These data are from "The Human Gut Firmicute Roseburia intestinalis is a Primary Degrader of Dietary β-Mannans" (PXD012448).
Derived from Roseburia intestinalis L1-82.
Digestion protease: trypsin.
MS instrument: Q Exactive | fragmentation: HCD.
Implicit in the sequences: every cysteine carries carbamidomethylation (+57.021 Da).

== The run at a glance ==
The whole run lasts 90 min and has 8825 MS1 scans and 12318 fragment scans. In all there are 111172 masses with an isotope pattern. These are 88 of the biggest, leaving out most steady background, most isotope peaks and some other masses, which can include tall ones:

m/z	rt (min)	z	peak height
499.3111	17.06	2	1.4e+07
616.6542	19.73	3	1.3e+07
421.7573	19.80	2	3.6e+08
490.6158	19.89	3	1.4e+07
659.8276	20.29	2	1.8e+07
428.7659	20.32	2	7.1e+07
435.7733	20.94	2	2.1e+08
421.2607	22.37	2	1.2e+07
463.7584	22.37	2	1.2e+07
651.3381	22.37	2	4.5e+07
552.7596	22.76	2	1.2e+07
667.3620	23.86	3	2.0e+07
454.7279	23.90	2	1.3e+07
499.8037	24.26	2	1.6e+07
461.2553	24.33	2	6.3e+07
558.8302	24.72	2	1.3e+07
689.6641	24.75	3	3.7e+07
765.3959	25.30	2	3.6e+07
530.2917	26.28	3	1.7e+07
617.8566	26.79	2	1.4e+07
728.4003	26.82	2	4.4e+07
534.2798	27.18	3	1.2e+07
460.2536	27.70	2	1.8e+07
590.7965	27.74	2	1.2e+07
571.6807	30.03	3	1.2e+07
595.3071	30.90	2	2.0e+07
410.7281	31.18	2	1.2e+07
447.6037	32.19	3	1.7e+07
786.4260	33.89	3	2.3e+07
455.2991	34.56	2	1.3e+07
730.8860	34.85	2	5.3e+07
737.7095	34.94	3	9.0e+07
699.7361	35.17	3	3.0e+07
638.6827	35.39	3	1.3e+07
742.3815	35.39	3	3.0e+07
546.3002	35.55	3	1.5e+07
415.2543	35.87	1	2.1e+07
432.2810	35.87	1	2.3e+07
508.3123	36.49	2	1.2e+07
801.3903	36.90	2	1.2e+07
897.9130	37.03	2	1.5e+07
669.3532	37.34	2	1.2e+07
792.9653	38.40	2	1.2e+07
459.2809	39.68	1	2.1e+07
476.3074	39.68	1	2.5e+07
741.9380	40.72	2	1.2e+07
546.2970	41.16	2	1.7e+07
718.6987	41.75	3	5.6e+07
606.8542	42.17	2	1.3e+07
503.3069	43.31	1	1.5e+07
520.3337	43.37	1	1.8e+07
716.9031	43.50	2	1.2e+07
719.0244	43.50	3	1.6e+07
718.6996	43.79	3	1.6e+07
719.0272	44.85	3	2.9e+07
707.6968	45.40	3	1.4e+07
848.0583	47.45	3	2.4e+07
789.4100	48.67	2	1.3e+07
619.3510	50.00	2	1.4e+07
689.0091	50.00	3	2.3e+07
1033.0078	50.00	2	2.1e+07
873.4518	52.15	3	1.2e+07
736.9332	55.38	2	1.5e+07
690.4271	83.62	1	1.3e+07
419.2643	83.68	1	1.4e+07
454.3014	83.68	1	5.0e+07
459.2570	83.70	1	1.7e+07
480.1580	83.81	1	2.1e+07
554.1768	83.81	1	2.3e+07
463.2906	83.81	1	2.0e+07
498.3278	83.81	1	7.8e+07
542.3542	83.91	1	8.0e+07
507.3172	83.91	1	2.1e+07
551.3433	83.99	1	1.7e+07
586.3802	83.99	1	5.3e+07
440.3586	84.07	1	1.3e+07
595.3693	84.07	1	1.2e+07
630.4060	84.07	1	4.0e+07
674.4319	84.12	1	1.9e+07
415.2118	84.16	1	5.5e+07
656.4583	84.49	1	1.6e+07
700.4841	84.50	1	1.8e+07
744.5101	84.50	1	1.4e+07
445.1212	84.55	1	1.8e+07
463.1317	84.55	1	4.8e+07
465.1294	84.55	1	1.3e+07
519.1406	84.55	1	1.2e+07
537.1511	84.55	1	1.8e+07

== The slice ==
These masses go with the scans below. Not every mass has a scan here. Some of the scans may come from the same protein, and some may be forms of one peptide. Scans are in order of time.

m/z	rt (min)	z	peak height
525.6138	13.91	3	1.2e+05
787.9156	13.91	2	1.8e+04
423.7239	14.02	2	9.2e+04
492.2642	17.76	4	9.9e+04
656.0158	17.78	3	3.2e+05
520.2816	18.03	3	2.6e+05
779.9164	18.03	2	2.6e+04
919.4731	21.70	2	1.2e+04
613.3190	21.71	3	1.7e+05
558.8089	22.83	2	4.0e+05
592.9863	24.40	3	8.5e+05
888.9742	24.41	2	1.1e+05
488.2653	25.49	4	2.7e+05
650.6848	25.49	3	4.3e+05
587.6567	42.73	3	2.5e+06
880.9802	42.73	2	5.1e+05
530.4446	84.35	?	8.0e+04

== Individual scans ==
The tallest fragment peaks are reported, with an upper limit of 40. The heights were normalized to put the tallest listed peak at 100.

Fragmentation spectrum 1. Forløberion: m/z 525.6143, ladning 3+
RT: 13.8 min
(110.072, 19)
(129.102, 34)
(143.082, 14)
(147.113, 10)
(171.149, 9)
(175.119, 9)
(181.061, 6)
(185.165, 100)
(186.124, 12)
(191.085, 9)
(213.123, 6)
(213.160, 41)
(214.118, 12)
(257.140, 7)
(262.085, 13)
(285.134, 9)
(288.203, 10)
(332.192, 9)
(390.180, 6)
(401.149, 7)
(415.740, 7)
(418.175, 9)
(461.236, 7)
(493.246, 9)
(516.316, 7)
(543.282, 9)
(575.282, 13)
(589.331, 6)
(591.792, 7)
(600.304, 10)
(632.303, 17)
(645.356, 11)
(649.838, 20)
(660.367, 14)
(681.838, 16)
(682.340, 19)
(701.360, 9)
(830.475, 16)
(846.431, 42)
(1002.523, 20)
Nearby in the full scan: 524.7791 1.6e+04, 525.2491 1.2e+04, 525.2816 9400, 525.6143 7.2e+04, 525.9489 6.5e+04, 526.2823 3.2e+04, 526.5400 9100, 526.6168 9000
Peptide: IVVNM[+15.9949]GVGEAKENAK
Probability: 99%
Source protein: Large ribosomal subunit protein uL5 (rplE, C7GCZ3)
Ion assignments:
(110.072, 19) = n/a
(129.102, 34) = y1-H2O
(143.082, 14) = n/a
(147.113, 10) = y1
(171.149, 9) = n/a
(175.119, 9) = n/a
(181.061, 6) = n/a
(185.165, 100) = a2
(186.124, 12) = int VN-CO
(191.085, 9) = n/a
(213.123, 6) = n/a
(213.160, 41) = b2
(214.118, 12) = int VN
(257.140, 7) = n/a
(262.085, 13) = int NM[+15.9949]
(285.134, 9) = n/a
(288.203, 10) = n/a
(332.192, 9) = y3
(390.180, 6) = n/a
(401.149, 7) = n/a
(415.740, 7) = n/a
(418.175, 9) = int VNM[+15.9949]G
(461.236, 7) = y4
(493.246, 9) = y10-NH3^2
(516.316, 7) = n/a
(543.282, 9) = y11-CH4SO^2
(575.282, 13) = y11^2
(589.331, 6) = y5
(591.792, 7) = n/a
(600.304, 10) = y12-CH4SO^2
(632.303, 17) = y12^2
(645.356, 11) = n/a
(649.838, 20) = y13-CH4SO^2
(660.367, 14) = y6
(681.838, 16) = y13^2
(682.340, 19) = y13^2+i
(701.360, 9) = n/a
(830.475, 16) = n/a
(846.431, 42) = y8
(1002.523, 20) = y10

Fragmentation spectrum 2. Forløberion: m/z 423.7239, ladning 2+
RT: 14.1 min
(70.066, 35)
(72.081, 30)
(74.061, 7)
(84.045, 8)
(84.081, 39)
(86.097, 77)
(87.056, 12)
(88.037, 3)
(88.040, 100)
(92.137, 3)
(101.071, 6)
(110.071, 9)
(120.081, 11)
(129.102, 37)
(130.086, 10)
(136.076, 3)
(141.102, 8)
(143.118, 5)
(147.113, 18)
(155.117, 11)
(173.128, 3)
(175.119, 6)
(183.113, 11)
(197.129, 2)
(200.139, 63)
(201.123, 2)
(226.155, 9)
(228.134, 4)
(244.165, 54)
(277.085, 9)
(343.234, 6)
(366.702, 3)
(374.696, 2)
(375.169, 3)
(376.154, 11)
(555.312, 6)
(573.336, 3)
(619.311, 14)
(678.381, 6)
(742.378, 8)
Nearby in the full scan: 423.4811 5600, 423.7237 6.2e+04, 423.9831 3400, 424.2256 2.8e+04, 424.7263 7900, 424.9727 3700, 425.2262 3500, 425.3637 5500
Peptide: NIM[+15.9949]EVPK
Probability: 99%
Source protein: Large ribosomal subunit protein uL5 (rplE, C7GCZ3)
Ion assignments:
(70.066, 35) = imm. P
(72.081, 30) = imm. V
(74.061, 7) = n/a
(84.045, 8) = imm. E-H2O
(84.081, 39) = imm. K-NH3
(86.097, 77) = imm. L/I
(87.056, 12) = a1
(88.037, 3) = n/a
(88.040, 100) = n/a
(92.137, 3) = n/a
(101.071, 6) = n/a
(110.071, 9) = n/a
(120.081, 11) = n/a
(129.102, 37) = y1-H2O
(130.086, 10) = y1-NH3
(136.076, 3) = n/a
(141.102, 8) = n/a
(143.118, 5) = n/a
(147.113, 18) = y1
(155.117, 11) = n/a
(173.128, 3) = n/a
(175.119, 6) = n/a
(183.113, 11) = n/a
(197.129, 2) = int VP
(200.139, 63) = a2
(201.123, 2) = n/a
(226.155, 9) = y2-H2O
(228.134, 4) = b2
(244.165, 54) = y2
(277.085, 9) = int M[+15.9949]E
(343.234, 6) = y3
(366.702, 3) = y6^2
(374.696, 2) = n/a
(375.169, 3) = b3
(376.154, 11) = int M[+15.9949]EV
(555.312, 6) = y5-CH4SO
(573.336, 3) = n/a
(619.311, 14) = y5
(678.381, 6) = n/a
(742.378, 8) = n/a

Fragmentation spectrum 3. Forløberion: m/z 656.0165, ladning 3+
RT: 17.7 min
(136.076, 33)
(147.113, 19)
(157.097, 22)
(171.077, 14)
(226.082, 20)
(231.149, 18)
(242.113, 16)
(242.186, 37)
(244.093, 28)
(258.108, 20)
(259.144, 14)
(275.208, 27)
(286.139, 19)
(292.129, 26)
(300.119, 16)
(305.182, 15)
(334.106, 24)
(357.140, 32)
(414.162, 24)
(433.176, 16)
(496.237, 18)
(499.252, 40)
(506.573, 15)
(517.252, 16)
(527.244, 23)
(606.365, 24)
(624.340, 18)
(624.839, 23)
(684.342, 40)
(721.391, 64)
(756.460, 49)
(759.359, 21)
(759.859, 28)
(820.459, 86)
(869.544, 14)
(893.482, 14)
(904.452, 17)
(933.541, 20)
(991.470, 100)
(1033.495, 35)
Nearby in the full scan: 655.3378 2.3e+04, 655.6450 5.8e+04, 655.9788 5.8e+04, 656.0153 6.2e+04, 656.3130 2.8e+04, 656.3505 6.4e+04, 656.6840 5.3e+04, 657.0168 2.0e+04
Peptide: LKEQYQNEIVDAM[+15.9949]IKK
Probability: 99%
Source protein: Large ribosomal subunit protein uL5 (rplE, C7GCZ3)
Ion assignments:
(136.076, 33) = imm. Y
(147.113, 19) = y1
(157.097, 22) = n/a
(171.077, 14) = n/a
(226.082, 20) = n/a
(231.149, 18) = n/a
(242.113, 16) = n/a
(242.186, 37) = b2
(244.093, 28) = n/a
(258.108, 20) = n/a
(259.144, 14) = n/a
(275.208, 27) = y2
(286.139, 19) = int VDA
(292.129, 26) = n/a
(300.119, 16) = n/a
(305.182, 15) = n/a
(334.106, 24) = int DAM[+15.9949]
(357.140, 32) = n/a
(414.162, 24) = n/a
(433.176, 16) = int VDAM[+15.9949]
(496.237, 18) = n/a
(499.252, 40) = n/a
(506.573, 15) = n/a
(517.252, 16) = b8^2
(527.244, 23) = n/a
(606.365, 24) = y5
(624.340, 18) = n/a
(624.839, 23) = n/a
(684.342, 40) = n/a
(721.391, 64) = y6
(756.460, 49) = y7-CH4SO
(759.359, 21) = n/a
(759.859, 28) = n/a
(820.459, 86) = y7
(869.544, 14) = y8-CH4SO
(893.482, 14) = n/a
(904.452, 17) = b7
(933.541, 20) = y8
(991.470, 100) = n/a
(1033.495, 35) = b8

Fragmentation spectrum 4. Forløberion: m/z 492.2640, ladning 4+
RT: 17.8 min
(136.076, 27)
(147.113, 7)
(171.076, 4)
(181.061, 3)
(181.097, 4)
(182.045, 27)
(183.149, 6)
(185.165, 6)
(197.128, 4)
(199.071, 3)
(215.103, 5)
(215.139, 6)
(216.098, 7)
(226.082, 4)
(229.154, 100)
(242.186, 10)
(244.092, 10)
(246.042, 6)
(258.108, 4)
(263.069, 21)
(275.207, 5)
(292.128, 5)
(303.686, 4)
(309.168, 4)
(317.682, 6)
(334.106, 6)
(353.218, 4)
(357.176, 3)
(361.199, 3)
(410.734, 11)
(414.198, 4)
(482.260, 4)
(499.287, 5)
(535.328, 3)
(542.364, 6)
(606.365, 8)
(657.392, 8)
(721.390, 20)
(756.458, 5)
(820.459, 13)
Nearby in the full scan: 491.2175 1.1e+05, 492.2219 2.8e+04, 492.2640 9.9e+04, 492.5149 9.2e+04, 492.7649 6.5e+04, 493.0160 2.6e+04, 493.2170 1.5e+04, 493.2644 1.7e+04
Same neutral mass as scan 3, in a different charge state and at about the same time. The peaks in common include scan 3's b2, y1, y2, y5, y6 and y7.
Peptide: LKEQYQNEIVDAM[+15.9949]IKK
Probability: 99%
Source protein: Large ribosomal subunit protein uL5 (rplE, C7GCZ3)
Ion assignments:
(136.076, 27) = imm. Y
(147.113, 7) = y1
(171.076, 4) = n/a
(181.061, 3) = n/a
(181.097, 4) = n/a
(182.045, 27) = n/a
(183.149, 6) = n/a
(185.165, 6) = n/a
(197.128, 4) = n/a
(199.071, 3) = n/a
(215.103, 5) = n/a
(215.139, 6) = n/a
(216.098, 7) = n/a
(226.082, 4) = n/a
(229.154, 100) = n/a
(242.186, 10) = b2
(244.092, 10) = n/a
(246.042, 6) = n/a
(258.108, 4) = n/a
(263.069, 21) = n/a
(275.207, 5) = y2
(292.128, 5) = n/a
(303.686, 4) = y5^2
(309.168, 4) = n/a
(317.682, 6) = n/a
(334.106, 6) = int DAM[+15.9949]
(353.218, 4) = b3-H2O
(357.176, 3) = int NEI
(361.199, 3) = y6^2
(410.734, 11) = y7^2
(414.198, 4) = n/a
(482.260, 4) = b4-NH3
(499.287, 5) = b4
(535.328, 3) = y4
(542.364, 6) = y5-CH4SO
(606.365, 8) = y5
(657.392, 8) = y6-CH4SO
(721.390, 20) = y6
(756.458, 5) = y7-CH4SO
(820.459, 13) = y7

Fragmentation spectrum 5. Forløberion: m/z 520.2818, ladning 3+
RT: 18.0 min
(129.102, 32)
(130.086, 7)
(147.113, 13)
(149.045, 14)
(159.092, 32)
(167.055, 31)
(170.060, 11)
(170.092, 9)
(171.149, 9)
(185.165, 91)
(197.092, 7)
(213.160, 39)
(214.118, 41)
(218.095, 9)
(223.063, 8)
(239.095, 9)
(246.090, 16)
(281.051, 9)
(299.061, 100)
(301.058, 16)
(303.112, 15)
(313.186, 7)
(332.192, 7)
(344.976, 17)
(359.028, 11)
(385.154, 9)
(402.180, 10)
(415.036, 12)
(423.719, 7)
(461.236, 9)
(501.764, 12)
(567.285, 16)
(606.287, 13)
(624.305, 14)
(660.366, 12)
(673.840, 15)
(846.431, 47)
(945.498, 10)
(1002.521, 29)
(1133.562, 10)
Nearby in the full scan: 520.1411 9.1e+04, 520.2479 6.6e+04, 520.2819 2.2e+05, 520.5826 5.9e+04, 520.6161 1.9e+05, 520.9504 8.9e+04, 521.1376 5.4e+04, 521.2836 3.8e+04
Relative to scan 1, this peptide measures about 16.00 Da lighter. The peaks in common include scan 1's b2, y1, y3, y4, y6, y8 and y10. Moved by the same mass, divided by the ion's charge: scan 1's y11^2 to 567.285, y12^2 to 624.305, y13^2 to 673.840.
Peptide: IVVNMGVGEAKENAK
Probability: 99%
Source protein: Large ribosomal subunit protein uL5 (rplE, C7GCZ3)
Ion assignments:
(129.102, 32) = y1-H2O
(130.086, 7) = y1-NH3
(147.113, 13) = y1
(149.045, 14) = n/a
(159.092, 32) = n/a
(167.055, 31) = n/a
(170.060, 11) = n/a
(170.092, 9) = n/a
(171.149, 9) = n/a
(185.165, 91) = a2
(197.092, 7) = n/a
(213.160, 39) = b2
(214.118, 41) = int VN
(218.095, 9) = int NM-CO
(223.063, 8) = n/a
(239.095, 9) = n/a
(246.090, 16) = int NM
(281.051, 9) = n/a
(299.061, 100) = n/a
(301.058, 16) = n/a
(303.112, 15) = int NMG
(313.186, 7) = int VVN
(332.192, 7) = y3
(344.976, 17) = n/a
(359.028, 11) = n/a
(385.154, 9) = n/a
(402.180, 10) = int VNMG
(415.036, 12) = n/a
(423.719, 7) = y8^2
(461.236, 9) = y4
(501.764, 12) = y10^2
(567.285, 16) = y11^2
(606.287, 13) = n/a
(624.305, 14) = y12^2
(660.366, 12) = y6
(673.840, 15) = y13^2
(846.431, 47) = y8
(945.498, 10) = y9
(1002.521, 29) = y10
(1133.562, 10) = y11

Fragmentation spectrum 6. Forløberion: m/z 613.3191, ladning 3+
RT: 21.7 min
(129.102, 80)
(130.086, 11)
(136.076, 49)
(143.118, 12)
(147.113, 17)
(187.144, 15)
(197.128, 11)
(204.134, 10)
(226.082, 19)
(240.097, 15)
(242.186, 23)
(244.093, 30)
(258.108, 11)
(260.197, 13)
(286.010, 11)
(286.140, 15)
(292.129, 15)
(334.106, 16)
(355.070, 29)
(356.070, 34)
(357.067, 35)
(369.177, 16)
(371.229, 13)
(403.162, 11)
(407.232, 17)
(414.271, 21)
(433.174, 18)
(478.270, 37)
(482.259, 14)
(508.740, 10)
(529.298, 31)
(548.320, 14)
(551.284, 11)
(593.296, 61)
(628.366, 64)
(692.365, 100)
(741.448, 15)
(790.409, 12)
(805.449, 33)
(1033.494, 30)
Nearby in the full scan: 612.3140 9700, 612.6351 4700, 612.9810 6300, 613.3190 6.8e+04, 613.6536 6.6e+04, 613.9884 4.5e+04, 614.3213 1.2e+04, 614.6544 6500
Against scan 4, this peptide measures about 128.09 Da lighter. Shared peaks include that scan's b2 and y1. Shifted by that mass: scan 4's y4 to 407.232 (y3 here), y5 to 478.270 (y4 here), y6 to 593.296 (y5 here), y7 to 692.365 (y6 here).
Peptide: LKEQYQNEIVDAM[+15.9949]IK
Probability: 99%
Source protein: Large ribosomal subunit protein uL5 (rplE, C7GCZ3)
Ion assignments:
(129.102, 80) = y1-H2O
(130.086, 11) = y1-NH3
(136.076, 49) = imm. Y
(143.118, 12) = n/a
(147.113, 17) = y1
(187.144, 15) = n/a
(197.128, 11) = n/a
(204.134, 10) = n/a
(226.082, 19) = int NE-H2O
(240.097, 15) = int EQ-H2O
(242.186, 23) = b2
(244.093, 30) = int NE
(258.108, 11) = int EQ
(260.197, 13) = y2
(286.010, 11) = n/a
(286.140, 15) = int VDA
(292.129, 15) = int QY
(334.106, 16) = int DAM[+15.9949]
(355.070, 29) = n/a
(356.070, 34) = n/a
(357.067, 35) = n/a
(369.177, 16) = n/a
(371.229, 13) = b3
(403.162, 11) = n/a
(407.232, 17) = y3
(414.271, 21) = y4-CH4SO
(433.174, 18) = int VDAM[+15.9949]
(478.270, 37) = y4
(482.259, 14) = b4-NH3
(508.740, 10) = b8-NH3^2
(529.298, 31) = y5-CH4SO
(548.320, 14) = n/a
(551.284, 11) = n/a
(593.296, 61) = y5
(628.366, 64) = y6-CH4SO
(692.365, 100) = y6
(741.448, 15) = y7-CH4SO
(790.409, 12) = b6
(805.449, 33) = y7
(1033.494, 30) = b8

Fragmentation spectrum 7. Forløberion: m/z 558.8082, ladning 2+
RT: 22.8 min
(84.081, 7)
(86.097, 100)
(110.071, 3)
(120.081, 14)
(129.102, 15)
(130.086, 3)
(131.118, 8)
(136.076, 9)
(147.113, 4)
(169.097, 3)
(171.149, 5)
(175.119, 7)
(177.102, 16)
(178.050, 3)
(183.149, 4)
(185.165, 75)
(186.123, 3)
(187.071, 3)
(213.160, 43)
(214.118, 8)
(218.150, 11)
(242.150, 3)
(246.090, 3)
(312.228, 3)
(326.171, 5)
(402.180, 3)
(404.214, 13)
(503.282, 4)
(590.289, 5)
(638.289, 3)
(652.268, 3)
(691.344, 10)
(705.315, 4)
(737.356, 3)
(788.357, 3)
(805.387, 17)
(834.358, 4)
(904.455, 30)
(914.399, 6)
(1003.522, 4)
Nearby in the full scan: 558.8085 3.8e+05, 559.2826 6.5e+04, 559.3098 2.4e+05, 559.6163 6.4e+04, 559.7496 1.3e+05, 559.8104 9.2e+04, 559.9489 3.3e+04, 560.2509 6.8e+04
Against scan 5, this peptide measures about 442.22 Da lighter. The peaks in common include that scan's b2 and y1. Moved by the same mass: that scan's y6 to 218.150 (y2 here), y8 to 404.214 (y4 here), y9 to 503.282 (y5 here), y11 to 691.344 (y7 here).
Peptide: IVVNMGVGEAK
Probability: 99%
Source protein: Large ribosomal subunit protein uL5 (rplE, C7GCZ3)
Ion assignments:
(84.081, 7) = imm. K-NH3
(86.097, 100) = imm. L/I
(110.071, 3) = n/a
(120.081, 14) = n/a
(129.102, 15) = y1-H2O
(130.086, 3) = y1-NH3
(131.118, 8) = n/a
(136.076, 9) = n/a
(147.113, 4) = y1
(169.097, 3) = n/a
(171.149, 5) = n/a
(175.119, 7) = n/a
(177.102, 16) = n/a
(178.050, 3) = n/a
(183.149, 4) = n/a
(185.165, 75) = a2
(186.123, 3) = int VN-CO
(187.071, 3) = int GE
(213.160, 43) = b2
(214.118, 8) = int VN
(218.150, 11) = y2
(242.150, 3) = n/a
(246.090, 3) = int NM
(312.228, 3) = b3
(326.171, 5) = n/a
(402.180, 3) = int VNMG
(404.214, 13) = y4
(503.282, 4) = y5
(590.289, 5) = n/a
(638.289, 3) = n/a
(652.268, 3) = n/a
(691.344, 10) = y7
(705.315, 4) = n/a
(737.356, 3) = n/a
(788.357, 3) = y8-NH3
(805.387, 17) = y8
(834.358, 4) = n/a
(904.455, 30) = y9
(914.399, 6) = n/a
(1003.522, 4) = y10

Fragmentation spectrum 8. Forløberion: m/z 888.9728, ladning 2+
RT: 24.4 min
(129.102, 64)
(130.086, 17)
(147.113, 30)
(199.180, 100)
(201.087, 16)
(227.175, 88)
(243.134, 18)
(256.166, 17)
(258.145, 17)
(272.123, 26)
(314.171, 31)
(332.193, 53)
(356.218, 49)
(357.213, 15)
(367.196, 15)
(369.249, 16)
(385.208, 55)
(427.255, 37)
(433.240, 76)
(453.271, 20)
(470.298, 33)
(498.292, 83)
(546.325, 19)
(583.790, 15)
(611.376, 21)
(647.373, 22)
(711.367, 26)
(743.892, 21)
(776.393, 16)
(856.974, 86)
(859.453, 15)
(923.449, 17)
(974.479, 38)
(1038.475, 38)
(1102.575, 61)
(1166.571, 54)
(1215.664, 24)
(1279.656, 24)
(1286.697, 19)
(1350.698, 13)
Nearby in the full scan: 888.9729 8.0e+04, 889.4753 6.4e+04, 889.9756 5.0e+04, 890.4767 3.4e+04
Peptide: LLEAAIKDM[+15.9949]ETITGQK
Probability: 99%
Source protein: Large ribosomal subunit protein uL5 (rplE, C7GCZ3)
Ion assignments:
(129.102, 64) = y1-H2O
(130.086, 17) = y1-NH3
(147.113, 30) = y1
(199.180, 100) = a2
(201.087, 16) = int EA
(227.175, 88) = b2
(243.134, 18) = int LE
(256.166, 17) = int AAI
(258.145, 17) = y2-NH3
(272.123, 26) = int EAA
(314.171, 31) = int LEA
(332.193, 53) = y3
(356.218, 49) = b3
(357.213, 15) = int IKD
(367.196, 15) = n/a
(369.249, 16) = n/a
(385.208, 55) = int LEAA
(427.255, 37) = b4
(433.240, 76) = y4
(453.271, 20) = n/a
(470.298, 33) = a5
(498.292, 83) = b5
(546.325, 19) = y5
(583.790, 15) = y10^2
(611.376, 21) = b6
(647.373, 22) = y6
(711.367, 26) = y13^2
(743.892, 21) = n/a
(776.393, 16) = n/a
(856.974, 86) = prec-CH4SO^2
(859.453, 15) = y8-CH4SO
(923.449, 17) = y8
(974.479, 38) = y9-CH4SO
(1038.475, 38) = y9
(1102.575, 61) = y10-CH4SO
(1166.571, 54) = y10
(1215.664, 24) = y11-CH4SO
(1279.656, 24) = y11
(1286.697, 19) = y12-CH4SO
(1350.698, 13) = y12

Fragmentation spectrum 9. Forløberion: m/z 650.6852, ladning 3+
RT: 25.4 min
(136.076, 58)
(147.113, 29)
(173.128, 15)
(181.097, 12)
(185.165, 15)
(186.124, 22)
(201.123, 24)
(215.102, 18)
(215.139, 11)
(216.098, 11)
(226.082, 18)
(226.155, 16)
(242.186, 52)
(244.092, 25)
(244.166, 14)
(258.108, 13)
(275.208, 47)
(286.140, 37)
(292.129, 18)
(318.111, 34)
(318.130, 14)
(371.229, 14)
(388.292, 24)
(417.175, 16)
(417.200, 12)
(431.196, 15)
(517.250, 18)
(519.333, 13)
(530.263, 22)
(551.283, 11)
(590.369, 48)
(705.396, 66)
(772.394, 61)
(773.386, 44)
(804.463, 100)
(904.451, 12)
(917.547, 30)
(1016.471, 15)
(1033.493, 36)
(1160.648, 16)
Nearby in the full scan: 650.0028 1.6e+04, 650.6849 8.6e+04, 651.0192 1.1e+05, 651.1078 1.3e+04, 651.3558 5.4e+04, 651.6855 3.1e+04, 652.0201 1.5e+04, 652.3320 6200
Against scan 4, the neutral mass is about 15.99 Da lighter. Shared peaks include that scan's b2, y1 and y2. Moved by the same mass: that scan's y4 to 519.333, y5 to 590.369, y6 to 705.396, y7 to 804.463.
Peptide: LKEQYQNEIVDAMIKK
Probability: 99%
Source protein: Large ribosomal subunit protein uL5 (rplE, C7GCZ3)
Ion assignments:
(136.076, 58) = imm. Y
(147.113, 29) = y1
(173.128, 15) = n/a
(181.097, 12) = n/a
(185.165, 15) = n/a
(186.124, 22) = n/a
(201.123, 24) = n/a
(215.102, 18) = int VD
(215.139, 11) = n/a
(216.098, 11) = int NE-CO
(226.082, 18) = int NE-H2O
(226.155, 16) = n/a
(242.186, 52) = b2
(244.092, 25) = int NE
(244.166, 14) = n/a
(258.108, 13) = int EQ
(275.208, 47) = y2
(286.140, 37) = int VDA
(292.129, 18) = int QY
(318.111, 34) = int DAM
(318.130, 14) = n/a
(371.229, 14) = b3
(388.292, 24) = y3
(417.175, 16) = n/a
(417.200, 12) = n/a
(431.196, 15) = int DAMI
(517.250, 18) = b8^2
(519.333, 13) = y4
(530.263, 22) = n/a
(551.283, 11) = n/a
(590.369, 48) = y5
(705.396, 66) = y6
(772.394, 61) = b6-H2O
(773.386, 44) = b6-NH3
(804.463, 100) = y7
(904.451, 12) = b7
(917.547, 30) = y8
(1016.471, 15) = b8-NH3
(1033.493, 36) = b8
(1160.648, 16) = n/a

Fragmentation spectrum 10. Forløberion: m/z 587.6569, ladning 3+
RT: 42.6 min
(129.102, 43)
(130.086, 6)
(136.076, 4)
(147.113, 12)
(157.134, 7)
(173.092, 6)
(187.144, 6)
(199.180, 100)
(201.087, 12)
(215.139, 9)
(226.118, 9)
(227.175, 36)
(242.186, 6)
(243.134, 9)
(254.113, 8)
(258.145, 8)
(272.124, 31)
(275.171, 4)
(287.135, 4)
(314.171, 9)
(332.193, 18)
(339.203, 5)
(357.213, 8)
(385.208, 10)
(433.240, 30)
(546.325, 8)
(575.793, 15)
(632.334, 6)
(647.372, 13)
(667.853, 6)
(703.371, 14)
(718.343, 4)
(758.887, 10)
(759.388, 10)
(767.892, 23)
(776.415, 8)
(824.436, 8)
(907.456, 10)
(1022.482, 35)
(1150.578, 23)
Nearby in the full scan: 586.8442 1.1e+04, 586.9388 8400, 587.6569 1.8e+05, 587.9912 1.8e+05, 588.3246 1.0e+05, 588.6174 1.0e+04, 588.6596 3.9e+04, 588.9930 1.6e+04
Against scan 8, the neutral mass is about 15.98 Da lighter. Recurring here: that scan's b2, y1, y3, y4, y5 and y6. Moved by the same mass, divided by the ion's charge: that scan's y8 to 907.456, y9 to 1022.482, y10 to 1150.578, y10^2 to 575.793, y13^2 to 703.371.
Peptide: LLEAAIKDMETITGQK
Probability: 99%
Source protein: Large ribosomal subunit protein uL5 (rplE, C7GCZ3)
Ion assignments:
(129.102, 43) = y1-H2O
(130.086, 6) = y1-NH3
(136.076, 4) = n/a
(147.113, 12) = y1
(157.134, 7) = n/a
(173.092, 6) = int EA-CO
(187.144, 6) = int TI-CO
(199.180, 100) = a2
(201.087, 12) = int EA
(215.139, 9) = int TI
(226.118, 9) = n/a
(227.175, 36) = b2
(242.186, 6) = int IK
(243.134, 9) = int LE
(254.113, 8) = int EAA-H2O
(258.145, 8) = y2-NH3
(272.124, 31) = int EAA
(275.171, 4) = y2
(287.135, 4) = int TGQ
(314.171, 9) = int LEA
(332.193, 18) = y3
(339.203, 5) = n/a
(357.213, 8) = int IKD
(385.208, 10) = int LEAA
(433.240, 30) = y4
(546.325, 8) = y5
(575.793, 15) = y10^2
(632.334, 6) = y11^2
(647.372, 13) = y6
(667.853, 6) = y12^2
(703.371, 14) = y13^2
(718.343, 4) = n/a
(758.887, 10) = y14-H2O^2
(759.388, 10) = y7-NH3
(767.892, 23) = y14^2
(776.415, 8) = y7
(824.436, 8) = y15^2
(907.456, 10) = y8
(1022.482, 35) = y9
(1150.578, 23) = y10

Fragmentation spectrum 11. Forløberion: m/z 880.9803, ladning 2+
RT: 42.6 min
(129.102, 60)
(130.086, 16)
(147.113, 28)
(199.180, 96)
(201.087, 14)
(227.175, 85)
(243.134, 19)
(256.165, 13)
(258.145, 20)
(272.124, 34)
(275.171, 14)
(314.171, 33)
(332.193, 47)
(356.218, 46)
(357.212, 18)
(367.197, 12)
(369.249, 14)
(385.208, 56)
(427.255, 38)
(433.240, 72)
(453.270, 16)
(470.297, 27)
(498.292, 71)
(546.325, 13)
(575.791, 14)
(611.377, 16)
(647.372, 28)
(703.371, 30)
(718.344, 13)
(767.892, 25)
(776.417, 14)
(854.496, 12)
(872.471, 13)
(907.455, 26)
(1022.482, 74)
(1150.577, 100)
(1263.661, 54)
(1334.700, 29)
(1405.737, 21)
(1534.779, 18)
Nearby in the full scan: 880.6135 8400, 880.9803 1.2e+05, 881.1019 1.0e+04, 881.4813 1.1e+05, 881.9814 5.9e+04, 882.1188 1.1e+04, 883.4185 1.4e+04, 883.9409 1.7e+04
The same neutral mass as scan 10, in a different charge state and at about the same time. Shared peaks include that scan's y6, y7, y8, y9, y10, y10^2, y13^2 and y14^2.
Peptide: LLEAAIKDMETITGQK
Probability: 99%
Source protein: Large ribosomal subunit protein uL5 (rplE, C7GCZ3)
Ion assignments:
(129.102, 60) = y1-H2O
(130.086, 16) = y1-NH3
(147.113, 28) = y1
(199.180, 96) = a2
(201.087, 14) = int EA
(227.175, 85) = b2
(243.134, 19) = int LE
(256.165, 13) = int AAI
(258.145, 20) = y2-NH3
(272.124, 34) = int EAA
(275.171, 14) = y2
(314.171, 33) = int LEA
(332.193, 47) = y3
(356.218, 46) = b3
(357.212, 18) = int IKD
(367.197, 12) = n/a
(369.249, 14) = n/a
(385.208, 56) = int LEAA
(427.255, 38) = b4
(433.240, 72) = y4
(453.270, 16) = n/a
(470.297, 27) = a5
(498.292, 71) = b5
(546.325, 13) = y5
(575.791, 14) = y10^2
(611.377, 16) = b6
(647.372, 28) = y6
(703.371, 30) = y13^2
(718.344, 13) = n/a
(767.892, 25) = y14^2
(776.417, 14) = y7
(854.496, 12) = b8
(872.471, 13) = prec-NH3^2
(907.455, 26) = y8
(1022.482, 74) = y9
(1150.577, 100) = y10
(1263.661, 54) = y11
(1334.700, 29) = y12
(1405.737, 21) = y13
(1534.779, 18) = y14

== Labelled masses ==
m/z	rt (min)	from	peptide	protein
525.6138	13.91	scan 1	IVVNM[+15.9949]GVGEAKENAK	rplE
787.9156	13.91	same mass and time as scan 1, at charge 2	IVVNM[+15.9949]GVGEAKENAK	rplE
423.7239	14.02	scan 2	NIM[+15.9949]EVPK	rplE
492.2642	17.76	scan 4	LKEQYQNEIVDAM[+15.9949]IKK	rplE
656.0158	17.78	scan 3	LKEQYQNEIVDAM[+15.9949]IKK	rplE
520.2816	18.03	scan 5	IVVNMGVGEAKENAK	rplE
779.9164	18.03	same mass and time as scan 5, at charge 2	IVVNMGVGEAKENAK	rplE
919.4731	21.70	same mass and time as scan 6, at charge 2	LKEQYQNEIVDAM[+15.9949]IK	rplE
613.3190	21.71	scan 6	LKEQYQNEIVDAM[+15.9949]IK	rplE
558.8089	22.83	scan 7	IVVNMGVGEAK	rplE
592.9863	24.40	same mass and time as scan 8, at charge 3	LLEAAIKDM[+15.9949]ETITGQK	rplE
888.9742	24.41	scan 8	LLEAAIKDM[+15.9949]ETITGQK	rplE
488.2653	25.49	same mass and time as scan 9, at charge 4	LKEQYQNEIVDAMIKK	rplE
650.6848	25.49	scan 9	LKEQYQNEIVDAMIKK	rplE
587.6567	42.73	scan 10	LLEAAIKDMETITGQK	rplE
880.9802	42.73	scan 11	LLEAAIKDMETITGQK	rplE
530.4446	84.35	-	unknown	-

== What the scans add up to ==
- Scans 1, 2, 3, 4, 5, 6, 7, 8, 9, 10 and 11: 6 peptides of Large ribosomal subunit protein uL5 (rplE, C7GCZ3). These scans cover residues 4-19, 24-30 and 34-64 of its 179 residues.